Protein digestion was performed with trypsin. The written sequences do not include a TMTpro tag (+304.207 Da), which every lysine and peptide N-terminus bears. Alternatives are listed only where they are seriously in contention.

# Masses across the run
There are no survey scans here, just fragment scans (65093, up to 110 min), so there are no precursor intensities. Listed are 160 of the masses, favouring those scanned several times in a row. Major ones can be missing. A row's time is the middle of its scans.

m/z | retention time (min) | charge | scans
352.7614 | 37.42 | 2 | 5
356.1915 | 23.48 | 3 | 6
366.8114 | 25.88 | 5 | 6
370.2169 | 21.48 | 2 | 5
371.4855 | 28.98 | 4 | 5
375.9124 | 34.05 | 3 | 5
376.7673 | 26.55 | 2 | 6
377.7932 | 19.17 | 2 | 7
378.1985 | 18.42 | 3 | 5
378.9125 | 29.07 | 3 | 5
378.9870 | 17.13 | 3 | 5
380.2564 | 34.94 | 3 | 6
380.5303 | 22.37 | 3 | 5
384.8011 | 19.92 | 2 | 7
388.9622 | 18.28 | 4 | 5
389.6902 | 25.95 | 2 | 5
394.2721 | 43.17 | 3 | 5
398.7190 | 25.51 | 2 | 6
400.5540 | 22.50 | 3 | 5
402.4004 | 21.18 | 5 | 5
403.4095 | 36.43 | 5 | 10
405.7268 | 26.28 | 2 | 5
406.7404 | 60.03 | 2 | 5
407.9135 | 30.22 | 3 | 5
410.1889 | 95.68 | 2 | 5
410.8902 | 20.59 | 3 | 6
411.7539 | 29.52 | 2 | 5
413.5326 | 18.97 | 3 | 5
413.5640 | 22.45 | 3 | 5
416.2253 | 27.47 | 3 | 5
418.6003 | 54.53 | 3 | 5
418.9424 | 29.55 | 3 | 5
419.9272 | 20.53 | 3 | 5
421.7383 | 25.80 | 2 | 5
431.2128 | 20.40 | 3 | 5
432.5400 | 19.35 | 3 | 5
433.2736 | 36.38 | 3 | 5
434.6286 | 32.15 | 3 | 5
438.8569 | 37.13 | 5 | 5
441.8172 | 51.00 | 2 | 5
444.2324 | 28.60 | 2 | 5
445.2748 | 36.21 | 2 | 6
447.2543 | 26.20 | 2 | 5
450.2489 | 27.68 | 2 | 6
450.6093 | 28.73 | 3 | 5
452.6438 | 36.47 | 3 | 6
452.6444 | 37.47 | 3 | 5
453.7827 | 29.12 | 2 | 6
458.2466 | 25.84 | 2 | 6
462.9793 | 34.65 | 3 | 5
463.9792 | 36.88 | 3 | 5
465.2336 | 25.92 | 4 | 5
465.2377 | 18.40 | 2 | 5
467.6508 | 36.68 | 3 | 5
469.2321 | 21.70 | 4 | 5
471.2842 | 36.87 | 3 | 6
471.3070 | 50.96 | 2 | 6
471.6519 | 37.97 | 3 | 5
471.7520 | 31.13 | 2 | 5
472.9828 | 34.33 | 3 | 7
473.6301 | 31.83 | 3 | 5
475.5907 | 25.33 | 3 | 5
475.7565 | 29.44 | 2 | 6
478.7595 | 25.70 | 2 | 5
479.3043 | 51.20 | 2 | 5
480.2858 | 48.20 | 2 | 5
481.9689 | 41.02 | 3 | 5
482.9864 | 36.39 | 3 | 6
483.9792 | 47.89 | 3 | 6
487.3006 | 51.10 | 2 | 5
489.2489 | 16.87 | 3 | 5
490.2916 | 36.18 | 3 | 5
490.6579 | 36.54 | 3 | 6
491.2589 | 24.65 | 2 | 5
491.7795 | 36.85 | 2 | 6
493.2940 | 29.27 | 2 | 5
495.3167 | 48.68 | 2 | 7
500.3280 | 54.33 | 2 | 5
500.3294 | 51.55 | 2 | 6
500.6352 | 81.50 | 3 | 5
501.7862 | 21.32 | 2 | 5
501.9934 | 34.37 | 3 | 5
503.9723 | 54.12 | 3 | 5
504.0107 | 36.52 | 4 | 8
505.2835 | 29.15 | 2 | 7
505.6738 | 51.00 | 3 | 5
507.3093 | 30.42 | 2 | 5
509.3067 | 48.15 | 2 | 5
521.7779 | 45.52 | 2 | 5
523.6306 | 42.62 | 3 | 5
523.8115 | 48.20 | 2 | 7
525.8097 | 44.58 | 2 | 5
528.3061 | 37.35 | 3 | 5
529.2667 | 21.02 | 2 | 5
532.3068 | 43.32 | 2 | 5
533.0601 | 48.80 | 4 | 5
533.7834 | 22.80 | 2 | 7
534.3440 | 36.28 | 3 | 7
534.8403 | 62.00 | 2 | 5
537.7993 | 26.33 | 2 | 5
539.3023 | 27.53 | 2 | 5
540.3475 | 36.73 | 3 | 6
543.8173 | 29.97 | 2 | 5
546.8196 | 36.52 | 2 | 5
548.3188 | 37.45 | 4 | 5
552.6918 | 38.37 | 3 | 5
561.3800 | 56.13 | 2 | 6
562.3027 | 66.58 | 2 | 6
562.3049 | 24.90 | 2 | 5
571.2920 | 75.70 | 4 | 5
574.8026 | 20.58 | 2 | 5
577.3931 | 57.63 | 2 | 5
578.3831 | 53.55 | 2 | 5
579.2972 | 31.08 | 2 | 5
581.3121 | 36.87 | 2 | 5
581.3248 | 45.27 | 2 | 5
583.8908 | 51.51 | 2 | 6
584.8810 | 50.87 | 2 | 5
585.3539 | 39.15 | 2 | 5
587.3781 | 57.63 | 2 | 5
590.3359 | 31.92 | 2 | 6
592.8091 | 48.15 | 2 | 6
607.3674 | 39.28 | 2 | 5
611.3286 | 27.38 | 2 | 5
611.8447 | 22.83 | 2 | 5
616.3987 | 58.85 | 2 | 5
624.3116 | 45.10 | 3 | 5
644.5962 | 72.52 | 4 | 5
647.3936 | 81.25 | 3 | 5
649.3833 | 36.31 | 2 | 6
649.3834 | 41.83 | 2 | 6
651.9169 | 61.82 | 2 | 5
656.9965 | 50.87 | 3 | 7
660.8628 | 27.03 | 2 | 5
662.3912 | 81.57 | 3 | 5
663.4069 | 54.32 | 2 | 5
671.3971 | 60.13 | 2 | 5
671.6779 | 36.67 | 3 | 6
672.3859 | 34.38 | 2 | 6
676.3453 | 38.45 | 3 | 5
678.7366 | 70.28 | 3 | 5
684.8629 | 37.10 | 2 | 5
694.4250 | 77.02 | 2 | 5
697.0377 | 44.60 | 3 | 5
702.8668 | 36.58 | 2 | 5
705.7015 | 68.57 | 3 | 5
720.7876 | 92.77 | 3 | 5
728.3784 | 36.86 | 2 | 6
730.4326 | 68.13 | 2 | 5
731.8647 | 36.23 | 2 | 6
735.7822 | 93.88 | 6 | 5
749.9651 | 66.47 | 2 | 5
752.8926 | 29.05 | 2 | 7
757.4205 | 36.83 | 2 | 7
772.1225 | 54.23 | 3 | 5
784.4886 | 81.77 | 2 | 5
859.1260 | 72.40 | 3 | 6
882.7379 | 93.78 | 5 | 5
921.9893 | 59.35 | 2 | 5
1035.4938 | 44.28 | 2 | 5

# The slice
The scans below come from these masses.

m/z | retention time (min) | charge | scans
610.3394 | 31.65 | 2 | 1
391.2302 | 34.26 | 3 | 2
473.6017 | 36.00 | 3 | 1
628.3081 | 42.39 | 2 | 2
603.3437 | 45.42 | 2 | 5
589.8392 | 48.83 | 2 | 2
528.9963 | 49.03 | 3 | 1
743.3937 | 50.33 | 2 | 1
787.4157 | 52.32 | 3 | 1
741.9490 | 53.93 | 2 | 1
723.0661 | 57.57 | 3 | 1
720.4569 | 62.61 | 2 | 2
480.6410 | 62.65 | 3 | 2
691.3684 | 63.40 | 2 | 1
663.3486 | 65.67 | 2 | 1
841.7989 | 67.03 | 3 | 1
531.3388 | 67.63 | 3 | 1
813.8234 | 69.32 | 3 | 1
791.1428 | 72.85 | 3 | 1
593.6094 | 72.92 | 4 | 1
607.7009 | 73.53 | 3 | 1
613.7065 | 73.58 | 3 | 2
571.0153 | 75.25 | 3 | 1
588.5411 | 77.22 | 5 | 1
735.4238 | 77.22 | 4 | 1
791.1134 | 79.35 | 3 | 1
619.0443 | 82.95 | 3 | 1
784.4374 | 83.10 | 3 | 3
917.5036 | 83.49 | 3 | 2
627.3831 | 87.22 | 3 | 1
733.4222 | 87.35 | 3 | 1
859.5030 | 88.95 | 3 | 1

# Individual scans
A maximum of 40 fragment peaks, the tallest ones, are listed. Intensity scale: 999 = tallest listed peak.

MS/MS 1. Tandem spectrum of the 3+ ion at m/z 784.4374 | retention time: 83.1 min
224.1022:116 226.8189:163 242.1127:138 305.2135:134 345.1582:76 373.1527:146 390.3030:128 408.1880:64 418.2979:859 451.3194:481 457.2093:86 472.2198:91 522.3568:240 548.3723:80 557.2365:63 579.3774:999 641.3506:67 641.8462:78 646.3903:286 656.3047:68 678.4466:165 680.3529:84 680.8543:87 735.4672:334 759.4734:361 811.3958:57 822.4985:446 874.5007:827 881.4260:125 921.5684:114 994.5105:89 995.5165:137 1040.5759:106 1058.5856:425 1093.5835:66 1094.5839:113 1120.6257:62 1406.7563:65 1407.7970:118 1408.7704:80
Hits:
- LPMIDPSPSGMVSGVGAK - 99%
Fragment annotation: internal PSG-H2O (224.10), internal PSG (242.11), cleaved tag (305.21), internal PSGM (373.15), a1 (390.30), b1 (418.30), y1 (451.32), internal PMID (457.21), internal PSGMV (472.22), y2 (522.36), internal PSPSGM (557.24), y3 (579.38), b3 (646.39), y4 (678.45), y5 (735.47), b4 (759.47), y6 (822.50), b5 (874.50), y7 (921.57), b7-H2O (1040.58), b7 (1058.59)

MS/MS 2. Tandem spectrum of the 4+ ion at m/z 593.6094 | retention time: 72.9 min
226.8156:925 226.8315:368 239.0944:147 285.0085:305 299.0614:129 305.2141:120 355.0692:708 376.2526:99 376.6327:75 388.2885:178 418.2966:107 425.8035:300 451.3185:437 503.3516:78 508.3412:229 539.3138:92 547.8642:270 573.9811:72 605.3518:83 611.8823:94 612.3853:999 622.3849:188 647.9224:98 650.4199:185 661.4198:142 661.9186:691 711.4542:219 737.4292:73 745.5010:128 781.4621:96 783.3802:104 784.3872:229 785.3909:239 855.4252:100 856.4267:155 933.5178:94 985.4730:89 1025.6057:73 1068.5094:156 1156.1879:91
Hits:
- KLPFEVVQAENGK - 99%
Fragment annotation: cleaved tag (305.21), b2 2+ (425.80), y1 (451.32), y2 (508.34), b4 2+ (547.86), y3-NH3 (605.35), b5 2+ (612.39), y3 (622.38), b6 2+ (661.92), b7 2+ (711.45)

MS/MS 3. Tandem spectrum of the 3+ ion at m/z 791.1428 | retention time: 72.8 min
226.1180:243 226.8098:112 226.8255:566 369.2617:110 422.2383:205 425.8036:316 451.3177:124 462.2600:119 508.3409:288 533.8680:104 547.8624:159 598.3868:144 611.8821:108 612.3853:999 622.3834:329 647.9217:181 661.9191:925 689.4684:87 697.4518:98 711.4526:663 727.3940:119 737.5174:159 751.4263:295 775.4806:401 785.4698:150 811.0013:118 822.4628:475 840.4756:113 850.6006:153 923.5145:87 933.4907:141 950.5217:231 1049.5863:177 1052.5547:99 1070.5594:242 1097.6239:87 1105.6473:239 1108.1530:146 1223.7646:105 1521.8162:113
The same neutral mass as scan 2, in a different charge state and at about the same time. The peaks in common include that scan's b2 2+, b4 2+, b5 2+, b6 2+, b7 2+, y1, y2 and y3.
Hits:
- KLPFEVVQAENGK - 99%
Fragment annotation: b1 2+ (369.26), b2 2+ (425.80), y1 (451.32), y2 (508.34), b4 2+ (547.86), b5 2+ (612.39), y3 (622.38), b6 2+ (661.92), b7 2+ (711.45), b1 (737.52), y4 (751.43), b8 2+ (775.48), parent-NH3 3+ (785.47), b9 2+ (811.00), y5 (822.46), b2 (850.60), y6-NH3 (933.49), y6 (950.52), y7 (1049.59), b5 (1223.76), y11 (1521.82)

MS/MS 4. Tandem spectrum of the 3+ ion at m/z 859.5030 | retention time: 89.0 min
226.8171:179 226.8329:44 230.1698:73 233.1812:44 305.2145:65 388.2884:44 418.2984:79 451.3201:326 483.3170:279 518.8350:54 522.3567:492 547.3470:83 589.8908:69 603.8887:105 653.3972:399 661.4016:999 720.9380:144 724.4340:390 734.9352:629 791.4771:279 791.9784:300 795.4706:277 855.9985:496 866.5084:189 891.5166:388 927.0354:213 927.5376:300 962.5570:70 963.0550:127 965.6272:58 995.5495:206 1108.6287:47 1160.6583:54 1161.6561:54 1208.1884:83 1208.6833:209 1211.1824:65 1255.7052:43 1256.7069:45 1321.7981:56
Hits:
- LKDAGLDFIEAAAMAK - 99%
Fragment annotation: cleaved tag (305.21), b1 (418.30), y1 (451.32), b3 2+ (483.32), b4 2+ (518.84), y2 (522.36), b5 2+ (547.35), b6 2+ (603.89), y3 (653.40), b7 2+ (661.40), y4 (724.43), b8 2+ (734.94), b9 2+ (791.48), b9 2+ M+1 (791.98), y5 (795.47), b10 2+ (856.00), y6 (866.51), b11 2+ (891.52), b12 2+ (927.04), b12 2+ M+1 (927.54), b13 2+ (962.56), b13 2+ M+1 (963.06), b3 (965.63), y7 (995.55), y8 (1108.63), y9 (1255.71), y9 M+1 (1256.71), b7 (1321.80)

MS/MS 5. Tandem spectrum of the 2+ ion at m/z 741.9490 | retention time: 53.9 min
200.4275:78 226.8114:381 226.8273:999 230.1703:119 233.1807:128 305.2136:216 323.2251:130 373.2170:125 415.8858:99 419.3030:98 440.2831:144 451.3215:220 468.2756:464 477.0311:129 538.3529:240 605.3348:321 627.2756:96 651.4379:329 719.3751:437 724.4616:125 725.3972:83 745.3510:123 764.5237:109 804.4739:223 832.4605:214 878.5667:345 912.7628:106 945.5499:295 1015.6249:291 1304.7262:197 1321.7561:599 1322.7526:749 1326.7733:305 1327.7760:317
Hits:
- YHNILSK - 99%
Fragment annotation: cleaved tag (305.21), a1 (440.28), y1 (451.32), b1 (468.28), y2 (538.35), b2 (605.33), y3 (651.44), b3 (719.38), y4 (764.52), a4 (804.47), b4 (832.46), y5 (878.57), b5 (945.55), y6 (1015.62)

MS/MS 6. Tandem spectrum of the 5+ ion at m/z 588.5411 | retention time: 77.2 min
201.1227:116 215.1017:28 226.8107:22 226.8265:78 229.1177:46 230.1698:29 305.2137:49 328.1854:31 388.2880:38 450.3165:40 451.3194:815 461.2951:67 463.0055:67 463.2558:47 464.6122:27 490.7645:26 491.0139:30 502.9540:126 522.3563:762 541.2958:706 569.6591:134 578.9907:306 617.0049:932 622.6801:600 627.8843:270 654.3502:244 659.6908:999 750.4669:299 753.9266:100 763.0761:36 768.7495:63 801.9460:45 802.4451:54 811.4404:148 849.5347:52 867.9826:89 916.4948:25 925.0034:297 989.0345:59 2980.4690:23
Hits:
- SFIIRPVHHDDLNQLVDLAK - 99%
Fragment annotation: internal DL-CO (201.12), internal VD (215.10), internal DL (229.12), cleaved tag (305.21), internal LVD (328.19), y1 (451.32), b5 2+ (461.30), b9 3+ (464.61), b10 3+ (502.95), y2 (522.36), b11 3+ (541.30), b12 3+ (578.99), b13 3+ (617.00), b8 2+ (627.88), b14 3+ (659.69), y4 (750.47), b10 2+ (753.93), b17 3+ (768.75), b11 2+ (811.44), y5 (849.53), b12 2+ (867.98), b13-NH3 2+ (916.49), b13 2+ (925.00), b14 2+ (989.03)

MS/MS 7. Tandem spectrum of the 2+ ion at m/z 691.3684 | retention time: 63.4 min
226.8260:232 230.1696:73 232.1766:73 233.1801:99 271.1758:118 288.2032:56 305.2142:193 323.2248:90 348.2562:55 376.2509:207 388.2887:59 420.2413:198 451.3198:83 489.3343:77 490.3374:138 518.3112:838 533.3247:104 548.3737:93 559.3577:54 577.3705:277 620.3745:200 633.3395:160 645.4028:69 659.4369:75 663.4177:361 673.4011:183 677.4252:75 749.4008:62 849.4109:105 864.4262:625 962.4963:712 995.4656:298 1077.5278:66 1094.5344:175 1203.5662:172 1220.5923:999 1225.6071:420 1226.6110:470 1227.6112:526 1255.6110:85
Hits:
- DLSEDMVIR - 99%
Fragment annotation: y2-NH3 (271.18), y2 (288.20), cleaved tag (305.21), b1 (420.24), y4 (518.31), b2 (533.32), y5 (633.34), b4 (749.40), y7 (849.41), b5 (864.43), y8 (962.50), b6 (995.47), b7 (1094.53)

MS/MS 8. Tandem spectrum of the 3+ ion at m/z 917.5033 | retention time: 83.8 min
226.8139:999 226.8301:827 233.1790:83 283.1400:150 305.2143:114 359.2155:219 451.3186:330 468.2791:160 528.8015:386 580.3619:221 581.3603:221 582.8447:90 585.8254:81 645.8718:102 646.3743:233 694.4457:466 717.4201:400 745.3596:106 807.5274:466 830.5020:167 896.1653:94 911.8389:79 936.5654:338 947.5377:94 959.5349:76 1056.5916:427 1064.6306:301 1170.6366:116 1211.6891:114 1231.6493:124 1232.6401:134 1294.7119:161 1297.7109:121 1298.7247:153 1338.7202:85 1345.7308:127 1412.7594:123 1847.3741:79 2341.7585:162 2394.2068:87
Hits:
- YLLLQ[Deamidated]QFSNPANPEIHEK - 98%
Fragment annotation: internal NPA (283.14), cleaved tag (305.21), y3 2+ (359.22), y1 (451.32), b1 (468.28), y6 2+ (528.80), y2 (580.36), b2 (581.36), y7 2+ (585.83), b3 (694.45), y3 (717.42), b4 (807.53), y4 (830.50), parent-NH3 3+ (911.84), b5 (936.57), y5 (959.53), y6 (1056.59), b6 (1064.63), y7 (1170.64), b7 (1211.69), b8 (1298.72), y9 (1338.72), b9 (1412.76)

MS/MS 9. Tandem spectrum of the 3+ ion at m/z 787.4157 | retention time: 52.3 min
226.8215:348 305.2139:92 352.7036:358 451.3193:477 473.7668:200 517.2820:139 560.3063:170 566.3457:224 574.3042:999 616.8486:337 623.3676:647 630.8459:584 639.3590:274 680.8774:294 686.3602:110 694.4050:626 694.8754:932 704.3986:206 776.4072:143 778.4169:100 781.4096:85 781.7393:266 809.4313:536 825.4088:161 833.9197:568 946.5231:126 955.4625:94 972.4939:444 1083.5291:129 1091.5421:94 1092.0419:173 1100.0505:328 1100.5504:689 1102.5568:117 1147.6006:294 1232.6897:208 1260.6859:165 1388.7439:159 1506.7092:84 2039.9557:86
Hits:
- RQDIESNLQYDAGDK - 99%
Fragment annotation: cleaved tag (305.21), b3 2+ (352.70), y1 (451.32), b5 2+ (473.77), b6 2+ (517.28), y2 (566.35), b7 2+ (574.30), y3 (623.37), b8 2+ (630.85), b9-NH3 2+ (686.36), y4 (694.41), b9 2+ (694.88), b3 (704.40), b10 2+ (776.41), parent-H2O 3+ (781.41), parent-NH3 3+ (781.74), y5 (809.43), b11-NH3 2+ (825.41), b11 2+ (833.92), b5 (946.52), b14 2+ (955.46), y6 (972.49), y7-NH3 (1083.53), y7 (1100.55), b7 (1147.60), a8 (1232.69), b8 (1260.69), b9 (1388.74)

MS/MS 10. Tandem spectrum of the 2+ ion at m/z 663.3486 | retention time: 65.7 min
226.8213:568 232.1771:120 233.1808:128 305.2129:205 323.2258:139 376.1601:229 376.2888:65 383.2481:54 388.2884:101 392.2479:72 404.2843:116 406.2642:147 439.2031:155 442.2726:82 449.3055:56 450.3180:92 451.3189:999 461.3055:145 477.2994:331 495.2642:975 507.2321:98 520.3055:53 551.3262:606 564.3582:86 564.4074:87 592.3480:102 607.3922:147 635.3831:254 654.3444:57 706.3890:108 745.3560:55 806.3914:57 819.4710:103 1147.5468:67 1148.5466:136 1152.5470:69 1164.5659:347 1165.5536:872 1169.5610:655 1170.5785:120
Hits:
- SQWLGGW[Dioxidation]R - 40%
Fragment annotation: cleaved tag (305.21), y2-NH3 (376.16), b1 (392.25), y4 (507.23), b2 (520.31), parent-H2O 2+ (654.34), b3 (706.39), y6 (806.39), b4 (819.47)

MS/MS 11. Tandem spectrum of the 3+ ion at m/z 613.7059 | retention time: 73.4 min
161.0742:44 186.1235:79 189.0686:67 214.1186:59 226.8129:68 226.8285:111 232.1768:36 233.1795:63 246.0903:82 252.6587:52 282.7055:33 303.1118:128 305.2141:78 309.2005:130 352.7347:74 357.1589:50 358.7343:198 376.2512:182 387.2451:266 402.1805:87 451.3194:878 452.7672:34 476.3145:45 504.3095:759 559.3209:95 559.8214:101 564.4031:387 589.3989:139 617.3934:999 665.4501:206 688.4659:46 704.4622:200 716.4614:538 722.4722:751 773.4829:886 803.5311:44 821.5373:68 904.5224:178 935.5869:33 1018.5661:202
Hits:
- AQIVGMNVGTLK - 99%
Fragment annotation: internal GM-CO (161.07), internal NV-CO (186.12), internal GM (189.07), internal NV (214.12), internal MN (246.09), y2 2+ (282.71), internal GMN (303.11), cleaved tag (305.21), y4-H2O 2+ (352.73), b1 (376.25), internal VGMN (402.18), y1 (451.32), a2 (476.31), b2 (504.31), y2 (564.40), a3 (589.40), b3 (617.39), y3 (665.45), a4 (688.47), y4-H2O (704.46), b4 (716.46), y4 (722.47), b5 (773.48), y5-H2O (803.53), y5 (821.54), b6 (904.52), y6 (935.59), b7 (1018.57)

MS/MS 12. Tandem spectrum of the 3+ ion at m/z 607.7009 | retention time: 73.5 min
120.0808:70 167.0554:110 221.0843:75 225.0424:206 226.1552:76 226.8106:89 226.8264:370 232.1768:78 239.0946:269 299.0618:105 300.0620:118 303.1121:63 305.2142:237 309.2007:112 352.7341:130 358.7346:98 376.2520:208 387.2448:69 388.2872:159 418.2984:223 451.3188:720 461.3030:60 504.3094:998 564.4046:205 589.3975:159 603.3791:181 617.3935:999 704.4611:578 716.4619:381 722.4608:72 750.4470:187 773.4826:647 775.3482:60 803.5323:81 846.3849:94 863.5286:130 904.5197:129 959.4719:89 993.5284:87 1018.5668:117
Relative to scan 11, the neutral mass is about 18.01 Da lighter. Shared peaks include that scan's b2, b3, b4, b5, b6, b7, y1 and y2. Shifted by that mass: scan 11's y4 to 704.46, y5 to 803.53.
Hits:
- AQIVGMNVGT[Dehydrated]LK - 90%
Fragment annotation: internal GMN (303.11), cleaved tag (305.21), y4 2+ (352.73), b1 (376.25), y1 (451.32), b2 (504.31), y2 (564.40), a3 (589.40), b3 (617.39), y4 (704.46), b4 (716.46), b5 (773.48), y5 (803.53), b6 (904.52), b7 (1018.57)

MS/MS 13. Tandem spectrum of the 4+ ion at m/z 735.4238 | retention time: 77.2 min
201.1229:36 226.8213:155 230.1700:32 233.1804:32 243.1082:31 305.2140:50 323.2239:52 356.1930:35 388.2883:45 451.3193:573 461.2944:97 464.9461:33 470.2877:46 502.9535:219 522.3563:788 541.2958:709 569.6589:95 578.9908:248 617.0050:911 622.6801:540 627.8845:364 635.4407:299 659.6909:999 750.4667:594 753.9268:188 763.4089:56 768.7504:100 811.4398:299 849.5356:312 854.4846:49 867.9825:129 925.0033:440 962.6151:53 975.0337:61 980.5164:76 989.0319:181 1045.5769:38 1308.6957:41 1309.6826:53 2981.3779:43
Same neutral mass as scan 6, at another charge and at about the same time. Recurring here: that scan's b13 3+, b14 2+, b14 3+, b17 3+, y1, y2, y4 and y5.
Hits:
- SFIIRPVHHDDLNQLVDLAK - 99%
Fragment annotation: internal NQ (243.11), cleaved tag (305.21), internal LNQ (356.19), y1 (451.32), b5 2+ (461.29), b10 3+ (502.95), y2 (522.36), b11 3+ (541.30), b12 3+ (578.99), b13 3+ (617.01), b8 2+ (627.88), y3 (635.44), b14 3+ (659.69), y4 (750.47), b10 2+ (753.93), b17 3+ (768.75), b11 2+ (811.44), y5 (849.54), b12 2+ (867.98), b13 2+ (925.00), y6 (962.62), b14-NH3 2+ (980.52), b14 2+ (989.03), b15 2+ (1045.58)

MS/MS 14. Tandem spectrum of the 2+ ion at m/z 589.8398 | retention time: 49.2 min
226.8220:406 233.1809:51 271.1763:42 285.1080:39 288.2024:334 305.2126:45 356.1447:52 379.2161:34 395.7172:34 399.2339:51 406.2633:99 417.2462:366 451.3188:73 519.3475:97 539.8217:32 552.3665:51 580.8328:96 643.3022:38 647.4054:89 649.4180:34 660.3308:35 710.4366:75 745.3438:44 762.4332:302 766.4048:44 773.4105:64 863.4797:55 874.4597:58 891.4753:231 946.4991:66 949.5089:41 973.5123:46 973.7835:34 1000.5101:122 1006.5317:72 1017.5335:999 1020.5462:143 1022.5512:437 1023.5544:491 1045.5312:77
Hits:
- TIQDELR - 98%
Fragment annotation: y2-NH3 (271.18), y2 (288.20), cleaved tag (305.21), y3-H2O (399.23), b1 (406.26), y3 (417.25), b2 (519.35), parent-H2O 2+ (580.83), y5-NH3 (643.30), b3 (647.41), y5 (660.33), b4 (762.43), y6 (773.41), a5 (863.48), b5 (891.48)

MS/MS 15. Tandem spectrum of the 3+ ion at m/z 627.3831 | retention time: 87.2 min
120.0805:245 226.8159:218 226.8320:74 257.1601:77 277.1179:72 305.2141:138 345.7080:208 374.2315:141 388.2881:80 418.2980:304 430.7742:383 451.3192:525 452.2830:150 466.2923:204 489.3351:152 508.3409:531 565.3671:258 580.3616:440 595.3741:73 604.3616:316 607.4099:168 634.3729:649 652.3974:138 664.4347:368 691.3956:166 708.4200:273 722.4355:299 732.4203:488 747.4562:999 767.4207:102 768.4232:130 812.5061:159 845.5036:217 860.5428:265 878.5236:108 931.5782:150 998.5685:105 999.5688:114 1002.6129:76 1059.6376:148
Hits:
- LTDILAAGLQQ[Deamidated]K - 99%
Fragment annotation: cleaved tag (305.21), b1 (418.30), y1 (451.32), y2 (580.36), b3 (634.37), y3-NH3 (691.40), y3 (708.42), b4 (747.46), b5 (860.54), y5 (878.52), b6 (931.58), b7 (1002.61), b8 (1059.64)

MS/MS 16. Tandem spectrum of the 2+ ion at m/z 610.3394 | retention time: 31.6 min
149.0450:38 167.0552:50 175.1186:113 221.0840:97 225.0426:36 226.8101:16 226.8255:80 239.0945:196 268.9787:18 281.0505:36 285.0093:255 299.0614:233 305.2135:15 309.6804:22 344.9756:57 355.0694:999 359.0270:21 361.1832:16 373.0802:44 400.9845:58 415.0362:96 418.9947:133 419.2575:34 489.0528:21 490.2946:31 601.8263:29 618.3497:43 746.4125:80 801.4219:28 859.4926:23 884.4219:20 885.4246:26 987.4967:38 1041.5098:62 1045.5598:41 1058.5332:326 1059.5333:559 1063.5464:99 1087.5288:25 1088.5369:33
Hits:
- NAQQIADR - 90%
Fragment annotation: y1 (175.12), cleaved tag (305.21), y3 (361.18), b1 (419.26), b2 (490.29), parent-NH3 2+ (601.83), b3 (618.35), b4 (746.41), y7 (801.42), b5 (859.49), b7 (1045.56)

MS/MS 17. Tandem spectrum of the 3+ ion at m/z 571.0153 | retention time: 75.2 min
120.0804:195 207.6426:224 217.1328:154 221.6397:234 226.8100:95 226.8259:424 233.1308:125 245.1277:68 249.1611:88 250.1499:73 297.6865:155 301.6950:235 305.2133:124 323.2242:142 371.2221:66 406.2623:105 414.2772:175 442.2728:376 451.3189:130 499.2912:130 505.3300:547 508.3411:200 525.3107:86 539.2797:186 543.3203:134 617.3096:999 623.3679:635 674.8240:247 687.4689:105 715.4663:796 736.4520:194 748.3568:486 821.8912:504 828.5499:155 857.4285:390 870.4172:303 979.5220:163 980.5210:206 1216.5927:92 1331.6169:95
Hits:
- TVPIIM[Oxidation]IDGK - 99%
Fragment annotation: cleaved tag (305.21), b1 (406.26), y1 (451.32), b2 (505.33), y2 (508.34), y3 (623.37), a4 (687.47), b4 (715.47), y4 (736.45), b5 (828.55)

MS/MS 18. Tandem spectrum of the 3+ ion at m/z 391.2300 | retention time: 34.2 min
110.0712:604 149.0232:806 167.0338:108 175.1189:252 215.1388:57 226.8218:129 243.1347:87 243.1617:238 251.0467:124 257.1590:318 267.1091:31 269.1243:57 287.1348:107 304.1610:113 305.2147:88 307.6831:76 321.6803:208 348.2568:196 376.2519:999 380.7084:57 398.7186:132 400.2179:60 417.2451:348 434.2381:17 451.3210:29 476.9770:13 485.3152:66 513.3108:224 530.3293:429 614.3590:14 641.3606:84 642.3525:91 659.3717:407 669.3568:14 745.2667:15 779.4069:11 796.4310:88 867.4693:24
Hits:
- AHEIIER - 99%
Fragment annotation: immonium H (110.07), y1 (175.12), internal EI-CO (215.14), internal EI (243.13), b2 2+ (257.16), internal HE (267.11), y2-NH3 (287.13), y2 (304.16), cleaved tag (305.21), b3 2+ (321.68), a1 (348.26), b1 (376.25), y6 2+ (398.72), y3-NH3 (400.22), y3 (417.25), a2 (485.32), b2 (513.31), y4 (530.33), a3 (614.36), y5-H2O (641.36), b3 (642.35), y5 (659.37), y6-NH3 (779.41), y6 (796.43)

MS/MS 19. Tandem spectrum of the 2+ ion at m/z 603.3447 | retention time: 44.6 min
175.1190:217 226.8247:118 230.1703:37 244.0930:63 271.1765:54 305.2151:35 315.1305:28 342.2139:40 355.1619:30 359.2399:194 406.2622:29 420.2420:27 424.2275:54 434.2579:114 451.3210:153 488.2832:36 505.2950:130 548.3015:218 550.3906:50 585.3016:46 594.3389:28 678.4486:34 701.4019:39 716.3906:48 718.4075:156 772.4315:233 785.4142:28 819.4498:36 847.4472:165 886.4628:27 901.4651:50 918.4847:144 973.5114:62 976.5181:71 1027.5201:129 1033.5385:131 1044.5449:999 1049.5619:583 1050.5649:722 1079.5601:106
Hits:
- EAVNEALR - 99%
Fragment annotation: y1 (175.12), y2-NH3 (271.18), cleaved tag (305.22), internal NEA (315.13), y3-NH3 (342.21), y3 (359.24), a1 (406.26), b1 (434.26), y4 (488.28), b2 (505.30), y5-NH3 (585.30), parent-H2O 2+ (594.34), b4 (718.41), y7 (772.43), a5 (819.45), b5 (847.45), b6-NH3 (901.47), b6 (918.48)

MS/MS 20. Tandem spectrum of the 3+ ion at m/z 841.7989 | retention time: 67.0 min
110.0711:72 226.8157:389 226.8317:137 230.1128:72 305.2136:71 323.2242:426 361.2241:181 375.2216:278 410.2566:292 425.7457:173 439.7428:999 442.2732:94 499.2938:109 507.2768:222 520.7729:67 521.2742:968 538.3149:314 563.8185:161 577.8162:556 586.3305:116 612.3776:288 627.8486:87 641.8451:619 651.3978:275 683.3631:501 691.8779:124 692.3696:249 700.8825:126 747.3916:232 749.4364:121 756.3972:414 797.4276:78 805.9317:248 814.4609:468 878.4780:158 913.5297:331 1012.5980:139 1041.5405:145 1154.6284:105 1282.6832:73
Hits: no peptide assigned

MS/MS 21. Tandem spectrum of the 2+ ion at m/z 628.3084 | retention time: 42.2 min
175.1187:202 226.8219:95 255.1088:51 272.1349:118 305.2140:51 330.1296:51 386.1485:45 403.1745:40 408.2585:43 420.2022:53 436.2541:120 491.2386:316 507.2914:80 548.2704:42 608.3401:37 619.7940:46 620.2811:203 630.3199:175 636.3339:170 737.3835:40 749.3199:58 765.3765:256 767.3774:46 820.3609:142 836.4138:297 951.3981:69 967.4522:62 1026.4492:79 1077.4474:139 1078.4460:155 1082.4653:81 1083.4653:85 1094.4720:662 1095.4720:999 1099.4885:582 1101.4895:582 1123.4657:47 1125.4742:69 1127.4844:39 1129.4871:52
Hits:
- MAEEAMNR - 99%
Fragment annotation: y1 (175.12), y2-NH3 (272.13), cleaved tag (305.21), internal AEE (330.13), y3-NH3 (403.17), a1 (408.26), y3 (420.20), b1 (436.25), y4 (491.24), b2 (507.29), a3 (608.34), parent-NH3 2+ (619.79), y5 (620.28), b3 (636.33), a4 (737.38), y6 (749.32), b4 (765.38), y7 (820.36), b5 (836.41), b6 (967.45)

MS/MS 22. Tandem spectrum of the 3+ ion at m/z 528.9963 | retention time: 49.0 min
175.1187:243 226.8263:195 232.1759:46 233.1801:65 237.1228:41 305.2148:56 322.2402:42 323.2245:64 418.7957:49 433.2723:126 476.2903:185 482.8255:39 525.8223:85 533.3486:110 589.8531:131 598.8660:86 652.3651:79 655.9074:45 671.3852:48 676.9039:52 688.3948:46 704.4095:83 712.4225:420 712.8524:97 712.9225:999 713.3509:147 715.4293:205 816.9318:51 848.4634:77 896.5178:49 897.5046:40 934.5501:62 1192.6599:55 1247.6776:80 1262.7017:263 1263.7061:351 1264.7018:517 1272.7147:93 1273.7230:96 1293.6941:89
Hits:
- KVQTMITR - 90%
Fragment annotation: y1 (175.12), cleaved tag (305.21), b2 2+ (418.80), b3 2+ (482.83), b4 2+ (533.35), b5 2+ (598.87), y7 (848.46)

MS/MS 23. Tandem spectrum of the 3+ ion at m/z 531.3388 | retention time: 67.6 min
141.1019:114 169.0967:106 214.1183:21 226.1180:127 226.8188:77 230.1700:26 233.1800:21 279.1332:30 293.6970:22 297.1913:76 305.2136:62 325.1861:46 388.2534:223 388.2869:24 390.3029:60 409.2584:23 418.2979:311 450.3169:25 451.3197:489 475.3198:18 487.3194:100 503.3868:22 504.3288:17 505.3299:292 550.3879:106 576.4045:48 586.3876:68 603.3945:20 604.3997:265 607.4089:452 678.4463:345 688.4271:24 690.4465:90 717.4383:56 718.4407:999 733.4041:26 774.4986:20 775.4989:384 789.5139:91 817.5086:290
Hits:
- LSVNVPAGVK - 99%
Fragment annotation: internal PA-CO (141.10), internal PA (169.10), internal VN (214.12), internal PAG (226.12), cleaved tag (305.21), internal VPAG (325.19), y5 2+ (388.25), a1 (390.30), b1 (418.30), y1 (451.32), b2-H2O (487.32), b2 (505.33), y2 (550.39), a3 (576.40), b3-H2O (586.39), b3 (604.40), y3 (607.41), y4 (678.45), a4 (690.45), b4 (718.44), y5 (775.50), a5 (789.51), b5 (817.51)

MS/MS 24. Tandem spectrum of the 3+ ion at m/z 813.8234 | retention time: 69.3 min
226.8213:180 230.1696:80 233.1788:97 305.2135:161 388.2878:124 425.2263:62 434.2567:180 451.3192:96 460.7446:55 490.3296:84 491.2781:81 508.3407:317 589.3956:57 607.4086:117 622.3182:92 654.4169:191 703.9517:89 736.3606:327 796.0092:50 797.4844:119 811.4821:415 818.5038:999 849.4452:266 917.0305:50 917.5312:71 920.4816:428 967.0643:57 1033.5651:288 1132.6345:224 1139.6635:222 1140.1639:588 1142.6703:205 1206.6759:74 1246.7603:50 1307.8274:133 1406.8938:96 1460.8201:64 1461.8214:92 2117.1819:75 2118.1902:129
Hits:
- EGMNIAIVGKPNVGK - 99%
Fragment annotation: cleaved tag (305.21), b1 (434.26), y1 (451.32), y2-H2O (490.33), b2 (491.28), y2 (508.34), y3-H2O (589.40), y3 (607.41), b3 (622.32), y7 2+ (654.42), y8 2+ (703.95), b4 (736.36), y10 2+ (796.01), b10 2+ (811.48), y5 (818.50), b5 (849.45), b12 2+ (917.03), b12 2+ M+1 (917.53), b6 (920.48), b7 (1033.57), b8 (1132.63), y7 (1307.83), y8 (1406.89)

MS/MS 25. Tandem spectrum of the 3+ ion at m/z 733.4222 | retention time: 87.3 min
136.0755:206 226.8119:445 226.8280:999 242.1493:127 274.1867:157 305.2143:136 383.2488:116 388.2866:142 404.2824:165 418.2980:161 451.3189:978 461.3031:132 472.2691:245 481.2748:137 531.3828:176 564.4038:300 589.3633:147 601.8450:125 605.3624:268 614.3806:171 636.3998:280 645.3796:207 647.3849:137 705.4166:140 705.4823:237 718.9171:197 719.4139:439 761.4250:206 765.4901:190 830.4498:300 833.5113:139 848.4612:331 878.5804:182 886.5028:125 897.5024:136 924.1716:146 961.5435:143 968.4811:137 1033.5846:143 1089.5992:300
Hits:
- VGWGGSLQLVADM[Oxidation]IK - 99%
Fragment annotation: cleaved tag (305.21), b1 (404.28), y1 (451.32), b2 (461.30), y2 (564.40), b3 (647.38), y10 2+ (719.41), b5 (761.43), b6-H2O (830.45), b6 (848.46), y5 (897.50), b7 (961.54), b8 (1089.60)

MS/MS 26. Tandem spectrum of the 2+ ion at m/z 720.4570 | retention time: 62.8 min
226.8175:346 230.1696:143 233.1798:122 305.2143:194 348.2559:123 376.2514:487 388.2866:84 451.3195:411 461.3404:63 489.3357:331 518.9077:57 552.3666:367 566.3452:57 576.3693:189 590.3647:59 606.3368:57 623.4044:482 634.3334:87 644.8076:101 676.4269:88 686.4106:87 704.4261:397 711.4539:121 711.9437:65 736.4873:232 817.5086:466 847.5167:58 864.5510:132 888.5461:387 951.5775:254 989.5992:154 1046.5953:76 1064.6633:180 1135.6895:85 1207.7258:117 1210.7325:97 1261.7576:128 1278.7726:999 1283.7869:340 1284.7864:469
Hits:
- ALSQLATK - 99%
Fragment annotation: cleaved tag (305.21), a1 (348.26), b1 (376.25), y1 (451.32), a2 (461.34), b2 (489.34), y2 (552.37), b3 (576.37), y3 (623.40), a4 (676.43), b4-H2O (686.41), b4 (704.43), parent-H2O 2+ (711.45), parent-NH3 2+ (711.94), y4 (736.49), b5 (817.51), y5-NH3 (847.52), y5 (864.55), b6 (888.55), y6 (951.58), b7 (989.60), y7 (1064.66)

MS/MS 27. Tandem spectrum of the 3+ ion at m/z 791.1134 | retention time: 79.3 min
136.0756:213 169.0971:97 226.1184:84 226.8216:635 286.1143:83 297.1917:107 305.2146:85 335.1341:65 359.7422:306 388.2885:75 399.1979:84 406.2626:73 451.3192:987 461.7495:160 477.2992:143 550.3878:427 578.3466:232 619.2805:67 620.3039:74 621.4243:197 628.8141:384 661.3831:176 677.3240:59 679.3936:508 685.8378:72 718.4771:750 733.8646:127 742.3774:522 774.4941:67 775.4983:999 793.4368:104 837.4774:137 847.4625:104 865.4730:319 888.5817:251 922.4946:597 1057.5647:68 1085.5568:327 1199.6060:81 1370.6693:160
Hits:
- TATTWGYNGNLLGPAVK - 99%
Fragment annotation: immonium Y (136.08), internal PA (169.10), internal GPA (226.12), internal NGN (286.11), cleaved tag (305.21), internal GYN (335.13), y4 2+ (359.74), internal NGNL (399.20), b1 (406.26), y1 (451.32), b2 (477.30), y2 (550.39), b3 (578.35), y3 (621.42), b4-H2O (661.38), b4 (679.39), y4 (718.48), y5 (775.50), a5 (837.48), b5-H2O (847.46), b5 (865.47), y6 (888.58), b6 (922.49), a7 (1057.56), b7 (1085.56), b8 (1199.61), b10 (1370.67)

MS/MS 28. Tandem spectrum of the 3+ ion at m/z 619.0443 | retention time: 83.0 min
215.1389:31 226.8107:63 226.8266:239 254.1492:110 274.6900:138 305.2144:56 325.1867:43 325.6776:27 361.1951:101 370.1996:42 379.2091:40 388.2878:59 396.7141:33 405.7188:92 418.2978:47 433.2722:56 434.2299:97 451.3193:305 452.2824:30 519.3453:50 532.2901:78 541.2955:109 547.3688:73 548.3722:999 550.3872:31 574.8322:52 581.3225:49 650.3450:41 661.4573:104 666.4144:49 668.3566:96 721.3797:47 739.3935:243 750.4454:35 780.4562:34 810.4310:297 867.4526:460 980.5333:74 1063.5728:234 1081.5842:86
Hits:
- FESAAGLTIIPK - 99%
Fragment annotation: internal LT (215.14), y2 2+ (274.69), cleaved tag (305.21), y1 (451.32), b1 (452.28), y2 (548.37), b2 (581.32), b3-H2O (650.35), y3 (661.46), b3 (668.36), b4-H2O (721.38), b4 (739.39), b5 (810.43), b6 (867.45), b7 (980.53), b8-H2O (1063.57), b8 (1081.58)

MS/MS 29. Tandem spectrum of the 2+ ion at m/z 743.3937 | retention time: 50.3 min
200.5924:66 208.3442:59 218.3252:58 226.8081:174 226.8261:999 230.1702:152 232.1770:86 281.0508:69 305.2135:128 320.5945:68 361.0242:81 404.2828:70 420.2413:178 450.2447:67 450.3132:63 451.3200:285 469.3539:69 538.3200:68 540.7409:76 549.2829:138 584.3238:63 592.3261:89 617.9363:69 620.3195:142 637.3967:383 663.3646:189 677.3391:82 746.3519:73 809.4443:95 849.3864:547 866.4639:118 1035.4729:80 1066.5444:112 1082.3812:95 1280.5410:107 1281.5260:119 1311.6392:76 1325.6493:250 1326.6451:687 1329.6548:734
Hits:
- DEAGGN[Deamidated]WK - 99%
Fragment annotation: cleaved tag (305.21), b1 (420.24), y1 (451.32), b2 (549.28), a3 (592.33), b3 (620.32), y2 (637.40), b4 (677.34), y4 (809.44), b6 (849.39), y5 (866.46), b7 (1035.47), y7 (1066.54)

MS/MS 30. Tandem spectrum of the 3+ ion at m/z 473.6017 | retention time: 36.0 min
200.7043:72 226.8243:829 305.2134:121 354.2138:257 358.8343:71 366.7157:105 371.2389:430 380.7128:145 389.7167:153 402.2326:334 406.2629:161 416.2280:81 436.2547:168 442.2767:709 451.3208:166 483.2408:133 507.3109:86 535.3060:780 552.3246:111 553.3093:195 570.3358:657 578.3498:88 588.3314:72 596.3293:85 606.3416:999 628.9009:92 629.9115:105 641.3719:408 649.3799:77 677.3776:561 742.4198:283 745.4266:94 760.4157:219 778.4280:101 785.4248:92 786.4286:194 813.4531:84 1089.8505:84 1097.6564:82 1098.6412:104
Hits:
- TEAATAQAPVR - 99%
Fragment annotation: cleaved tag (305.21), y3-NH3 (354.21), y3 (371.24), b1 (406.26), y4 (442.28), a2 (507.31), b2 (535.31), y5-NH3 (553.31), y5 (570.34), a3 (578.35), b3-H2O (588.33), b3 (606.34), y6 (641.37), a4 (649.38), b4 (677.38), y7 (742.42), b5-H2O (760.42), b5 (778.43), y8 (813.45)

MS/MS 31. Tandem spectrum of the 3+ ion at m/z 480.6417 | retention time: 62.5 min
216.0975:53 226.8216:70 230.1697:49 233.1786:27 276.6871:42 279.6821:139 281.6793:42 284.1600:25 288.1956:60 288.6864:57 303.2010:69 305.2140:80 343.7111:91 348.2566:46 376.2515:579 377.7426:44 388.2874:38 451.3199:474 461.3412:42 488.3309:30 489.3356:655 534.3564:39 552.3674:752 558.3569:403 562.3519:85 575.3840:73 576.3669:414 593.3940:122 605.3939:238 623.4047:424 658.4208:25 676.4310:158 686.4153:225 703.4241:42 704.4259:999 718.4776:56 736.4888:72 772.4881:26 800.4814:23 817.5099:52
The same neutral mass as scan 26, at another charge and at about the same time. Recurring here: scan 26's b2, b3, b4, b5, y1, y2, y3 and y4.
Hits:
- ALSQLATK - 99%
Fragment annotation: internal SQ (216.10), y2 2+ (276.69), y3-H2O 2+ (303.20), cleaved tag (305.21), a1 (348.26), b1 (376.25), y1 (451.32), a2 (461.34), b2 (489.34), y2-H2O (534.36), y2 (552.37), b3-H2O (558.36), b3 (576.37), y3-H2O (605.39), y3 (623.40), a4 (676.43), b4-H2O (686.42), b4 (704.43), y4-H2O (718.48), y4 (736.49), b5-NH3 (800.48), b5 (817.51)

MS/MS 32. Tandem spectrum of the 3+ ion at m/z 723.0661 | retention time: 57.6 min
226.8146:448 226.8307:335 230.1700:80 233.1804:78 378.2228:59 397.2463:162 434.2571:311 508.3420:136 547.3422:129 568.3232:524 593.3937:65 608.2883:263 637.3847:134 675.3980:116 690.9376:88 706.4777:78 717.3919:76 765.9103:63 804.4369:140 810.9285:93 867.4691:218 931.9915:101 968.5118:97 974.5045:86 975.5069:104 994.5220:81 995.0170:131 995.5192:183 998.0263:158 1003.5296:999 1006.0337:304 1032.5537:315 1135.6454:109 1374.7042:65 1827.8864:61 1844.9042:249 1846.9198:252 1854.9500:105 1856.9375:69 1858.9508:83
Hits:
- EIQEIDLNDREGK - 99%
Fragment annotation: y4 2+ (397.25), b1 (434.26), y2 (508.34), b2 (547.34), y7 2+ (568.32), y3 (637.38), b3 (675.40), parent-NH3 3+ (717.39), b10 2+ (765.91), b4 (804.44), y11 2+ (810.93), y12 2+ (867.47), b6 (1032.55), y7 (1135.65), b9 (1374.70)

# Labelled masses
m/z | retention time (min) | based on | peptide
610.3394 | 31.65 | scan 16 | NAQQIADR
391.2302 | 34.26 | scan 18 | AHEIIER
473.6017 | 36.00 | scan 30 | TEAATAQAPVR
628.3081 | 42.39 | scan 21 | MAEEAMNR
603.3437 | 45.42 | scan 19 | EAVNEALR
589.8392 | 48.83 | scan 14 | TIQDELR
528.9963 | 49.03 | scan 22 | KVQTMITR
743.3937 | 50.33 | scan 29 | DEAGGN[Deamidated]WK
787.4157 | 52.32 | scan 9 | RQDIESNLQYDAGDK
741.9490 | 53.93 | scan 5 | YHNILSK
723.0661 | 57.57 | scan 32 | EIQEIDLNDREGK
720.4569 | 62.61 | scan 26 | ALSQLATK
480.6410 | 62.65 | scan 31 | ALSQLATK
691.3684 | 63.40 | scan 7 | DLSEDMVIR
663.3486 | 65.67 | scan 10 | SQWLGGW[Dioxidation]R (only a guess)
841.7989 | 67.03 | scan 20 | unknown
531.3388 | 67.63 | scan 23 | LSVNVPAGVK
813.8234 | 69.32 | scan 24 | EGMNIAIVGKPNVGK
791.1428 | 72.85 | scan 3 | KLPFEVVQAENGK
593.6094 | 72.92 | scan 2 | KLPFEVVQAENGK
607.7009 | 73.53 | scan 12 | AQIVGMNVGT[Dehydrated]LK
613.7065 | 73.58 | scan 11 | AQIVGMNVGTLK
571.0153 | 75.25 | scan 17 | TVPIIM[Oxidation]IDGK
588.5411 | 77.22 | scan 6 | SFIIRPVHHDDLNQLVDLAK
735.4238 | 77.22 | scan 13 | SFIIRPVHHDDLNQLVDLAK
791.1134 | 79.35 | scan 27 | TATTWGYNGNLLGPAVK
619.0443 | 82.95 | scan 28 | FESAAGLTIIPK
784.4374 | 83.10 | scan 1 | LPMIDPSPSGMVSGVGAK
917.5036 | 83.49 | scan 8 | YLLLQ[Deamidated]QFSNPANPEIHEK
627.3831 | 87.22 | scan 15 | LTDILAAGLQQ[Deamidated]K
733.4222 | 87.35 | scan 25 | VGWGGSLQLVADM[Oxidation]IK
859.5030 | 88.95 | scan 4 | LKDAGLDFIEAAAMAK